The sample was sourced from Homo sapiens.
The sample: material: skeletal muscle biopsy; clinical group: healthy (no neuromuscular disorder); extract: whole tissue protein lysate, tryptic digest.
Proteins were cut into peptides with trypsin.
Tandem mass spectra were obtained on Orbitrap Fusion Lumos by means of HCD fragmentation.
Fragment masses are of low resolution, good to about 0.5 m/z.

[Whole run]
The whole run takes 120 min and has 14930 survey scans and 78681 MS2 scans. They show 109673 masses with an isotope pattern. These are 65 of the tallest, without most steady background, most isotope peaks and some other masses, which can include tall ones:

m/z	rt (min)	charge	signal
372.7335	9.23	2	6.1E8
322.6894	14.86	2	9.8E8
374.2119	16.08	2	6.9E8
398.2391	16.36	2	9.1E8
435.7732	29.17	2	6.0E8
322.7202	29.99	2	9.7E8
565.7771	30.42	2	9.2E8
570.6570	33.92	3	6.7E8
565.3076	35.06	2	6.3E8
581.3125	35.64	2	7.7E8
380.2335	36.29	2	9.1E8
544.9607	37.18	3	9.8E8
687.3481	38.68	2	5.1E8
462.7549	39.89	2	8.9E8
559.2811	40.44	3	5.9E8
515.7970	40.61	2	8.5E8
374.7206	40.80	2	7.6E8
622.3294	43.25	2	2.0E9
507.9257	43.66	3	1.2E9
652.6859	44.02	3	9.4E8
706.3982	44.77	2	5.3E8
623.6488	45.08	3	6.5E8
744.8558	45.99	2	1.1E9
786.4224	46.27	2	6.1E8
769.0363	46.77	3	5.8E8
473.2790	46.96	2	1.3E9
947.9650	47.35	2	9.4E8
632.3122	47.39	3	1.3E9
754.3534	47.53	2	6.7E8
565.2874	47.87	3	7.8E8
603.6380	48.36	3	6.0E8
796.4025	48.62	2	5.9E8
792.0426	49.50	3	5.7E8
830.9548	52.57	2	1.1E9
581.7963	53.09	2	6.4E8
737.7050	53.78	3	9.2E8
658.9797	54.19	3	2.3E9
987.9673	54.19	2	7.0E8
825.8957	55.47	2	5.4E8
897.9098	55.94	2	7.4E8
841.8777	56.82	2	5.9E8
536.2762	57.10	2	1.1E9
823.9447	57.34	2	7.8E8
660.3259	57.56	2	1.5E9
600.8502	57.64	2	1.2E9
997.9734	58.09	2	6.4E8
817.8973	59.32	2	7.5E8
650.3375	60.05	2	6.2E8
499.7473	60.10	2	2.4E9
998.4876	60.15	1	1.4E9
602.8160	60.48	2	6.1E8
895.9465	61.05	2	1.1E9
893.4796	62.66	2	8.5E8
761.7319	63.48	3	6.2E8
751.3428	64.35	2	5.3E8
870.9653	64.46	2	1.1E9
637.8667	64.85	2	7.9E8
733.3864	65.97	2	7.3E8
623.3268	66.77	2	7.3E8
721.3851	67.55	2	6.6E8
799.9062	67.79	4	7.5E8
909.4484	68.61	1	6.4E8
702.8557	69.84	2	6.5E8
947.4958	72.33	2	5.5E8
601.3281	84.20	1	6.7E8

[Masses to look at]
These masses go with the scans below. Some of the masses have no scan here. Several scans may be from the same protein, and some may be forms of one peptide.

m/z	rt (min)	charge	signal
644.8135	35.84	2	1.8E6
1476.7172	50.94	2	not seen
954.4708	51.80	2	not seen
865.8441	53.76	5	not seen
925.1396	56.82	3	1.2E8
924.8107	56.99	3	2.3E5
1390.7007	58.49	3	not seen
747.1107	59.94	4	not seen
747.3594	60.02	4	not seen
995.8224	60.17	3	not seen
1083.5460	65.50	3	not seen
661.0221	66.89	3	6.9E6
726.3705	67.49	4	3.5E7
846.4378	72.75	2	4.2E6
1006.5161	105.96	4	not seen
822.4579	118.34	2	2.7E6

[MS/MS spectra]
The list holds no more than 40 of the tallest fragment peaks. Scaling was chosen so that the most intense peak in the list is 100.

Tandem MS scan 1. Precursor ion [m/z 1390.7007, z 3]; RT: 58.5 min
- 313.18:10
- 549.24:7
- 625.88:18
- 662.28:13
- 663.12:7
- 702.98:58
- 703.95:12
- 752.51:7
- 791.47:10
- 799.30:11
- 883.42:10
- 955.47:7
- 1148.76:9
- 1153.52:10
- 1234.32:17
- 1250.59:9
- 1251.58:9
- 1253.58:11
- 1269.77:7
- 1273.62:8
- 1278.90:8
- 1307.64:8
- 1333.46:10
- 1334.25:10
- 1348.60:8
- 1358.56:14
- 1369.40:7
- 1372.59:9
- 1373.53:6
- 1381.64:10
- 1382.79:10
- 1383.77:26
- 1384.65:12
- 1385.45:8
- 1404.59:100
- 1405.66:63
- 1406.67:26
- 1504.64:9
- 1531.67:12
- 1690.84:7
Peak labels:
799.30: y7
955.47: y9
1153.52: y11
1250.59: y12
1307.64: y13
1404.59: y14
702.98: y14²⁺
752.51: y15²⁺
1253.58: y35³⁺
313.18: b3
549.24: b5
791.47: b7
1531.67: b14
1234.32: b22²⁺
1269.77: b23²⁺
1333.46: b24²⁺
625.88: y12²⁺ or y19³⁺
662.28: y6 or b6
1251.58: y12 13C
1405.66: y14 13C
ID: LQAVHLEGEKEIAIYQDDLEGDAQVPGPPTGVHASEISR via the M+1 peak (likely, 80%)
Source protein: Myomesin-2 (MYOM2, P54296), if the peptide is right

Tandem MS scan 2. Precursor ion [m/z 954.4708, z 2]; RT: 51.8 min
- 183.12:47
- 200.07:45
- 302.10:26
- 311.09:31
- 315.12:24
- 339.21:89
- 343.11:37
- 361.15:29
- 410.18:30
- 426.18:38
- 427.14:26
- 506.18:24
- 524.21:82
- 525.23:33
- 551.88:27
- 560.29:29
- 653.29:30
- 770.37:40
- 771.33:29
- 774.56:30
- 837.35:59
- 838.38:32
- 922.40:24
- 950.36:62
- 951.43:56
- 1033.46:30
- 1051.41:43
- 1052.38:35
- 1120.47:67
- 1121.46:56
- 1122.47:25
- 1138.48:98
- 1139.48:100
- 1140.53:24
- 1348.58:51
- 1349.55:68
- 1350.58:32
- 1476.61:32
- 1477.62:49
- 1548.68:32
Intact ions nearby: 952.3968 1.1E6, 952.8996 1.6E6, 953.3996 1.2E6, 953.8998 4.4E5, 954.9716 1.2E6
Peak labels:
361.15: y3
560.29: y5
770.37: y7
524.21: b5
837.35: b8
950.36: b9
1051.41: b10
1138.48: b11
1348.58: b13
1476.61: b14
774.56: b15²⁺
343.11: y3-H2O
506.18: b5-H2O
1033.46: b10-H2O
1120.47: b11-H2O
922.40: a9
525.23: b5 13C
838.38: b8 13C
1052.38: b10 13C
1121.46: b11-H2O 13C
ID: HGLSEPSEITSPIQAQDV (confident, 99%)
Source protein: Myomesin-2 (MYOM2, P54296)

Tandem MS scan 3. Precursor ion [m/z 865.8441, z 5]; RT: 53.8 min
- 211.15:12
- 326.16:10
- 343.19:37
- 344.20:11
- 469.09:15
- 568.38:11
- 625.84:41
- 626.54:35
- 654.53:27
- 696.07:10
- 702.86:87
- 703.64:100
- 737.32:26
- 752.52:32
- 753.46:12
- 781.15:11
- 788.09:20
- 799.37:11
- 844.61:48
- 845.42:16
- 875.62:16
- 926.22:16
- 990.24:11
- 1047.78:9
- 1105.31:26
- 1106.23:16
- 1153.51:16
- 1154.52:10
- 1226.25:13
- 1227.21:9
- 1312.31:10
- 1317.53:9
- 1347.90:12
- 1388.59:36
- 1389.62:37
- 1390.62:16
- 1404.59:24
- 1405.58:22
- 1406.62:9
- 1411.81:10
Peak labels:
799.37: y7
1153.51: y11
625.84: y12²⁺
654.53: y13²⁺
1404.59: y14
702.86: y14²⁺
469.09: b4
568.38: b5
696.07: b12²⁺
788.09: b14²⁺
844.61: b15²⁺
926.22: b16²⁺
990.24: b17²⁺
1047.78: b18²⁺
1105.31: b19²⁺
1226.25: b21²⁺
1312.31: b23²⁺
1347.90: b24²⁺
781.15: y7-H2O
752.52: b13²⁺ or y15²⁺
1411.81: y27²⁺ or b25²⁺
1154.52: y11 13C
1405.58: y14 13C
ID: RLQAVHLEGEKEIAIYQDDLEGDAQVPGPPTGVHASEISR (confident, 98%)
Source protein: Myomesin-2 (MYOM2, P54296)

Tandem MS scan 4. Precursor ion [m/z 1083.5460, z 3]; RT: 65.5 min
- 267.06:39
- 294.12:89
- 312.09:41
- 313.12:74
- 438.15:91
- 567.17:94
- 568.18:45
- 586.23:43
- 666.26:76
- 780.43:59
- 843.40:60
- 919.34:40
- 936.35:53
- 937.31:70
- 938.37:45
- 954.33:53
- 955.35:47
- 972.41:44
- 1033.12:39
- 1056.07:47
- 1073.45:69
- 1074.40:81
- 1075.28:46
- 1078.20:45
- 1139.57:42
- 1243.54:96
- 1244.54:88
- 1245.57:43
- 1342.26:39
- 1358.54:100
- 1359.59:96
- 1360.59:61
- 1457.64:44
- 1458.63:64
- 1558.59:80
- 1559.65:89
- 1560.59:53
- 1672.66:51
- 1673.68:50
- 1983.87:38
Peak labels:
294.12: y2
586.23: y4
843.40: y7
972.41: y8
1073.45: y9
1243.54: y11
1358.54: y12
1457.64: y13
1558.59: y14
1056.07: y19²⁺
438.15: b3
567.17: b4
666.26: b5
954.33: b8
1139.57: b21²⁺
936.35: b8-H2O
568.18: b4 13C
1244.54: y11 13C
1359.59: y12 13C
ID: NWHEVNSSPSKPTILTVDGLTEGSLYEFK (confident, 99%)
Source protein: Myomesin-2 (MYOM2, P54296)

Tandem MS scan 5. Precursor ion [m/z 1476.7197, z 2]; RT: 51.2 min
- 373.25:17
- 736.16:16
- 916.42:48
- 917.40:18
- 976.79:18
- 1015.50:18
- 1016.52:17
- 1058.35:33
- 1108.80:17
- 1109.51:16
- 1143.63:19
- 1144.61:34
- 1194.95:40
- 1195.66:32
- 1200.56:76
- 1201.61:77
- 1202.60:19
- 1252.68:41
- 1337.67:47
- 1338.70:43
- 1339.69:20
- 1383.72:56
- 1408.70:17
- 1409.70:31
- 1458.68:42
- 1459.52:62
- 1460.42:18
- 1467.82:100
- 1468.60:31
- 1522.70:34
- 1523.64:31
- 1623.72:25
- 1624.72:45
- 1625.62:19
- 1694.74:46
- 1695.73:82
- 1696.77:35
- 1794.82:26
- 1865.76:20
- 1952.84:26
Peak labels:
373.25: y3
916.42: y9
1015.50: y10
1143.63: y11
1200.56: y12
1337.67: y13
1408.70: y14
1523.64: y15
1624.72: y16
1695.73: y17
1794.82: y18
1865.76: y19
1952.84: y20
976.79: y20²⁺
1058.35: y21²⁺
1108.80: y22²⁺
1144.61: y23²⁺
1194.95: y24²⁺
1252.68: y25²⁺
1383.72: y27²⁺
736.16: b7
1467.82: precursor-H2O²⁺
917.40: y9 13C
1338.70: y13 13C
1625.62: y16 13C
1696.77: y17 13C
ID: ADFDDTATYSAVATN(deam)AHGQVSTNAAVVVR (possible, 55%) / ADFDDTATYSAVATNAHGQVSTNAAVVVR via the M+1 peak (unlikely, 15%) / ADFDDTATYSAVATNAHGQ(deam)VSTNAAVVVR (unlikely, 15%) / ADFDDTATYSAVATNAHGQVSTN(deam)AAVVVR (unlikely, 5%)
Deamidation and a 13C precursor both add about 1 Da.
Source protein: Myomesin-2 (MYOM2, P54296)

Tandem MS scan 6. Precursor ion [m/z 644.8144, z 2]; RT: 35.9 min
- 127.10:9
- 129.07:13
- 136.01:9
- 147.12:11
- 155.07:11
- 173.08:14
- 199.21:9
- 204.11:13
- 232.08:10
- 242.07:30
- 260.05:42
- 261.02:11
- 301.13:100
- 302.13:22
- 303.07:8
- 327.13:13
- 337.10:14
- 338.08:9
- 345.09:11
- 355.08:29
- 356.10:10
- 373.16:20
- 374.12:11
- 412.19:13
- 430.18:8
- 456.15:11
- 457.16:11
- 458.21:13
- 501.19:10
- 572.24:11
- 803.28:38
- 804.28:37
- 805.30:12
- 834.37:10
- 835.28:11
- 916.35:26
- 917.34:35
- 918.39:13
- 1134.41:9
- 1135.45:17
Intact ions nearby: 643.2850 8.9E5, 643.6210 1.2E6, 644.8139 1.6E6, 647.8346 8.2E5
Peak labels:
147.12: y1
204.11: y2
301.13: y3
430.18: y4
501.19: y5
572.24: y6
803.28: y8
916.35: y9
173.08: b2
260.05: b3
373.16: b4
129.07: y1-H2O
412.19: y4-H2O
155.07: b2-H2O
242.07: b3-H2O
355.08: b4-H2O
232.08: a3
345.09: a4
458.21: a5
356.10: b4-H2O 13C
ID: DGSLICQAAEPGK (confident, 99%)
Source protein: Myomesin-2 (MYOM2, P54296)

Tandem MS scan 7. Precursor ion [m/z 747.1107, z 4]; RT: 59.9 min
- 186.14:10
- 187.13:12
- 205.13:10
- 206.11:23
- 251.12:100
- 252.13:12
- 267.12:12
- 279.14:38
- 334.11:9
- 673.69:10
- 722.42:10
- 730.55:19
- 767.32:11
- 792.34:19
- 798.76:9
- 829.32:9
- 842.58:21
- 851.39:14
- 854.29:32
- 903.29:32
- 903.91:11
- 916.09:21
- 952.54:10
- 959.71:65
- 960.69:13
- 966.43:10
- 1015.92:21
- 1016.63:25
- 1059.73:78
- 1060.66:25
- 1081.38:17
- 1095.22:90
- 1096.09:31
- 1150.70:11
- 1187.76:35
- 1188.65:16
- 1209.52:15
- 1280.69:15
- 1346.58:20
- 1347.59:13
Peak labels:
722.42: y6
851.39: y7
966.43: y8
1081.38: y9
1209.52: y10
1346.58: y11
673.69: y11²⁺
798.76: y13²⁺
842.58: y14²⁺
916.09: y15²⁺
959.71: y16²⁺
1015.92: y17²⁺
1059.73: y18²⁺
1095.22: y19²⁺
1187.76: y21²⁺
792.34: y21³⁺
1280.69: y23²⁺
854.29: y23³⁺
903.29: y24³⁺
279.14: b2
251.12: a2
730.55: y12²⁺ or y19³⁺
1347.59: y11 13C
ID: MFFGEGQASLSFSHLHKDDEGLYTLR (confident, 99%)
Source protein: Myomesin-2 (MYOM2, P54296)

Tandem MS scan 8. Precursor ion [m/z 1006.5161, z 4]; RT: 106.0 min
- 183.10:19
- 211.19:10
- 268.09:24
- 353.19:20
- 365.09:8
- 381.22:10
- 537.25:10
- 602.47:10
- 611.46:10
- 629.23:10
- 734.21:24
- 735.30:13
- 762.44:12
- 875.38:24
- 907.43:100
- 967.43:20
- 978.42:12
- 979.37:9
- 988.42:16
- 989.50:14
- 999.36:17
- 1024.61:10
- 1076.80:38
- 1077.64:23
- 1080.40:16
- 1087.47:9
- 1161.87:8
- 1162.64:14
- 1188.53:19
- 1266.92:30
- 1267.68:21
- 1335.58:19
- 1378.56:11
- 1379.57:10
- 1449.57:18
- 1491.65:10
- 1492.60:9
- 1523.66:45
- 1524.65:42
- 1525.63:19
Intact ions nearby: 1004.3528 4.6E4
Peak labels:
1162.64: y9
1523.66: y12
762.44: y12²⁺
1076.80: y18²⁺
1161.87: y20²⁺
1266.92: y22²⁺
734.21: b6
978.42: b8
1378.56: b12
1491.65: b13
735.30: b6 13C
979.37: b8 13C
1379.57: b12 13C
1492.60: b13 13C
1524.65: y12 13C
ID: FRGDEEPFR(cit)SVGLPIGLPLSSMIPYTHFDVQFLEK (unlikely, 30%) / FR(cit)GDEEPFRSVGLPIGLPLSSMIPYTHFDVQFLEK (unlikely, 5%)
Positional isomers that this scan does not fully resolve.
Source protein: Myomesin-2 (MYOM2, P54296), if the peptide is right

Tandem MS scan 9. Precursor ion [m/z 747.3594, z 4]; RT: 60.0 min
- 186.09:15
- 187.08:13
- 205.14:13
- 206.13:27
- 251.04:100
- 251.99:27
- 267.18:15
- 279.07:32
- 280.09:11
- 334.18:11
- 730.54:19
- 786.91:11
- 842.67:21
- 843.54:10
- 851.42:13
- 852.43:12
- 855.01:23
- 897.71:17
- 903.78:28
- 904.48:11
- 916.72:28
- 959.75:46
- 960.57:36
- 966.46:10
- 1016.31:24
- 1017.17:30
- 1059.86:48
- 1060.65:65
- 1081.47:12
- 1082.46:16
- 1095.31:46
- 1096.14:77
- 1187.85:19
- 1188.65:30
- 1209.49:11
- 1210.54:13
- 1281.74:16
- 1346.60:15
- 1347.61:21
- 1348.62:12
Peak labels:
851.42: y7
966.46: y8
1081.47: y9
1209.49: y10
1346.60: y11
842.67: y14²⁺
959.75: y16²⁺
1016.31: y17²⁺
1059.86: y18²⁺
1095.31: y19²⁺
903.78: y24³⁺
279.07: b2
251.04: a2
730.54: y12²⁺ or y19³⁺
ID: MFFGEGQ(deam)ASLSFSHLHKDDEGLYTLR (possible, 45%) / MFFGEGQASLSFSHLHKDDEGLYTLR via the M+1 peak (possible, 40%)
Source protein: Myomesin-2 (MYOM2, P54296)

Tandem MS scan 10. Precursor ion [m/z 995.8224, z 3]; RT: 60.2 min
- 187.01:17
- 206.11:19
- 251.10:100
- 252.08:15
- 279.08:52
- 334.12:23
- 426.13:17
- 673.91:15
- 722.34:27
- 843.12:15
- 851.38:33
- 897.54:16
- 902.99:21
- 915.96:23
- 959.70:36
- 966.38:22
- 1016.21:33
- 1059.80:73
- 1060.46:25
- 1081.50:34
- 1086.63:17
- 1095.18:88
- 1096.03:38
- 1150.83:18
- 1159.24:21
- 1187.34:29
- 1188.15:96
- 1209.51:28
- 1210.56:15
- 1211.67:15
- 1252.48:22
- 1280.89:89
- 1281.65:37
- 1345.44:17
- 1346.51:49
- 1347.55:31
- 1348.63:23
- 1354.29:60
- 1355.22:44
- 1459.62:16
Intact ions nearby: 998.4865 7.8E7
Same neutral mass as scan 7, at another charge and at about the same time. The peaks in common include that scan's y15²⁺, y16²⁺, y17²⁺, y18²⁺, y19²⁺, y21²⁺, y23²⁺ and y24³⁺.
Peak labels:
722.34: y6
851.38: y7
966.38: y8
1081.50: y9
1209.51: y10
1346.51: y11
1459.62: y12
915.96: y15²⁺
959.70: y16²⁺
1016.21: y17²⁺
1059.80: y18²⁺
1095.18: y19²⁺
1159.24: y20²⁺
1187.34: y21²⁺
1252.48: y22²⁺
1280.89: y23²⁺
1354.29: y24²⁺
902.99: y24³⁺
279.08: b2
426.13: b3
251.10: a2
673.91: y11²⁺ or b18³⁺
1210.56: y10 13C
1347.55: y11 13C
ID: MFFGEGQASLSFSHLHKDDEGLYTLR (probable, 90%)
Source protein: Myomesin-2 (MYOM2, P54296)

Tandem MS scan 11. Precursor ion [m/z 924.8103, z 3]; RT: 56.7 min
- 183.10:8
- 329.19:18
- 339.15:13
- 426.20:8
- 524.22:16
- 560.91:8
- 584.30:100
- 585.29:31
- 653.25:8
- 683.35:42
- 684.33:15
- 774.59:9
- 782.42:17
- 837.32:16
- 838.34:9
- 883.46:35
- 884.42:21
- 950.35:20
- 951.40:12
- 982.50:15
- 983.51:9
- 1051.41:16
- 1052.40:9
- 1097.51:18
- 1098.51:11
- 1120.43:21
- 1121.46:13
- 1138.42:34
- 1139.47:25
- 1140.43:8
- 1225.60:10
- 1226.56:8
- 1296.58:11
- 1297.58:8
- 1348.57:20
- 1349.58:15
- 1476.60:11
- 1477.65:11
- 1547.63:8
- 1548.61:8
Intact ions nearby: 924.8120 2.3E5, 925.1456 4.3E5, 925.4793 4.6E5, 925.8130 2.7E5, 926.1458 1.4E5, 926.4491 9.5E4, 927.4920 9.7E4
Relative to scan 2, the neutral mass is about 864.48 Da heavier. The peaks in common include that scan's b5, b8, b9, b10, b11, b13, b14 and b15²⁺. Moved by the same mass: scan 2's y3 to 1225.60 (y12 here).
Peak labels:
329.19: y3
584.30: y6
683.35: y7
782.42: y8
883.46: y9
982.50: y10
1097.51: y11
1225.60: y12
1296.58: y13
524.22: b5
837.32: b8
950.35: b9
1051.41: b10
1138.42: b11
1348.57: b13
1476.60: b14
1547.63: b15
774.59: b15²⁺
1120.43: b11-H2O
560.91: b11-H2O²⁺
585.29: y6 13C
684.33: y7 13C
884.42: y9 13C
951.40: b9 13C
983.51: y10 13C
1052.40: b10 13C
1098.51: y11 13C
1121.46: b11-H2O 13C
1139.47: b11 13C
1226.56: y12 13C
1297.58: y13 13C
1349.58: b13 13C
1477.65: b14 13C
1548.61: b15 13C
ID: HGLSEPSEITSPIQAQDVTVVPSAPGR (confident, 99%)
Source protein: Myomesin-2 (MYOM2, P54296)

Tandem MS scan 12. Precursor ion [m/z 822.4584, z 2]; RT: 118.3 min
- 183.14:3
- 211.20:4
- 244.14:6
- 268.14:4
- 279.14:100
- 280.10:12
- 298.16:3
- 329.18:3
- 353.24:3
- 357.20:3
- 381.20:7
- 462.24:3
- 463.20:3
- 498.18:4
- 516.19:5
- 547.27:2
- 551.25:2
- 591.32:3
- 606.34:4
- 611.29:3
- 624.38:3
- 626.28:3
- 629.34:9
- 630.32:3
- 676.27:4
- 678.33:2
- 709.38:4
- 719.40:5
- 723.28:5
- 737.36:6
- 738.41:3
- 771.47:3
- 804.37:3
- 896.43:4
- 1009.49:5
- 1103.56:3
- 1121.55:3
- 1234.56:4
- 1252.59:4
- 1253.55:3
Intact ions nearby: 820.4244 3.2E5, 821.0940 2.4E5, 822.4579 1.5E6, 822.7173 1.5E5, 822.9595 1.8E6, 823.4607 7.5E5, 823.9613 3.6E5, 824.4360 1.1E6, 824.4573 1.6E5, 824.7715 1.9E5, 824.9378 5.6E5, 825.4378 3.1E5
Peak labels:
279.14: y2
244.14: b3
357.20: b4
624.38: b7
737.36: b8
1121.55: b12
1252.59: b13
606.34: b7-H2O
719.40: b8-H2O
1103.56: b12-H2O
329.18: a4
738.41: b8 13C
1253.55: b13 13C
ID: SVGLPIGLPLSSMIPY (probable, 90%)
Source protein: Myomesin-2 (MYOM2, P54296)

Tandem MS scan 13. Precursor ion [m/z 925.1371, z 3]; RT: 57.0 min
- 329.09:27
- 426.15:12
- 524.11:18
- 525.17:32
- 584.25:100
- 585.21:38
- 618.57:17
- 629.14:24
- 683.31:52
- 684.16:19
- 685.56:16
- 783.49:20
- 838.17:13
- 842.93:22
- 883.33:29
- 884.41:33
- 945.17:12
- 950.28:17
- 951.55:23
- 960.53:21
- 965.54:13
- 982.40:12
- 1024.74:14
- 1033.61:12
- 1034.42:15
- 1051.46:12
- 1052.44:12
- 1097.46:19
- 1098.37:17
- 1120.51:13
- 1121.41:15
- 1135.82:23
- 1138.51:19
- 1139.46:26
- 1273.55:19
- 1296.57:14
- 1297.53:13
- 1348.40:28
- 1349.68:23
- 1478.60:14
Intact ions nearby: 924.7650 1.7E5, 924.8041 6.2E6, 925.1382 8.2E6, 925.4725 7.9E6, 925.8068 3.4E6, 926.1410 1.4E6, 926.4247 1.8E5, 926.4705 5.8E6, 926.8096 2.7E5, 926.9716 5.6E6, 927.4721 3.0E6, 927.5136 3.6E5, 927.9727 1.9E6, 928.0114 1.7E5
Peak labels:
329.09: y3
584.25: y6
683.31: y7
883.33: y9
982.40: y10
1097.46: y11
1296.57: y13
524.11: b5
950.28: b9
1051.46: b10
1138.51: b11
838.17: b16²⁺
945.17: b18²⁺
585.21: y6 13C
684.16: y7 13C
1297.53: y13 13C
ID: HGLSEPSEITSPIQAQDVTVVPSAPGR via the M+1 peak (unlikely, 30%) / HGLSEPSEITSPIQ(deam)AQDVTVVPSAPGR (unlikely, 20%) / HGLSEPSEITSPIQAQ(deam)DVTVVPSAPGR (unlikely, 20%)
Source protein: Myomesin-2 (MYOM2, P54296), if the peptide is right

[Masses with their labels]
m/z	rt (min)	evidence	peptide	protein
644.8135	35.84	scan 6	DGSLICQAAEPGK	MYOM2
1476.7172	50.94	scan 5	ADFDDTATYSAVATN(deam)AHGQVSTNAAVVVR (uncertain)	MYOM2
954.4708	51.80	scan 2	HGLSEPSEITSPIQAQDV	MYOM2
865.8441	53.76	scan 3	RLQAVHLEGEKEIAIYQDDLEGDAQVPGPPTGVHASEISR	MYOM2
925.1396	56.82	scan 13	HGLSEPSEITSPIQAQDVTVVPSAPGR via the M+1 peak (only a guess)	MYOM2, if the peptide is right
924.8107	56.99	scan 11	HGLSEPSEITSPIQAQDVTVVPSAPGR	MYOM2
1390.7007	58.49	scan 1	LQAVHLEGEKEIAIYQDDLEGDAQVPGPPTGVHASEISR via the M+1 peak (uncertain)	MYOM2, if the peptide is right
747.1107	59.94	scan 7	MFFGEGQASLSFSHLHKDDEGLYTLR	MYOM2
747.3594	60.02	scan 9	MFFGEGQ(deam)ASLSFSHLHKDDEGLYTLR (modification uncertain)	MYOM2
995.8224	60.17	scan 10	MFFGEGQASLSFSHLHKDDEGLYTLR	MYOM2
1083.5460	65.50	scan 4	NWHEVNSSPSKPTILTVDGLTEGSLYEFK	MYOM2
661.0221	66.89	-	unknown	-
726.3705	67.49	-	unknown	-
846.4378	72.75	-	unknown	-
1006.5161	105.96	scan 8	FRGDEEPFR(cit)SVGLPIGLPLSSMIPYTHFDVQFLEK (only a guess)	MYOM2, if the peptide is right
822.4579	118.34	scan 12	SVGLPIGLPLSSMIPY	MYOM2

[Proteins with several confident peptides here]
- Scans 2, 3, 4, 5, 6, 7, 9, 10, 11 and 12: 8 peptides of Myomesin-2 (MYOM2, P54296). These scans cover residues 190-202, 219-247, 258-273, 331-356, 485-524, 591-617 and 756-784 of its 1465 residues. Scans 1, 8 and 13 may belong here too.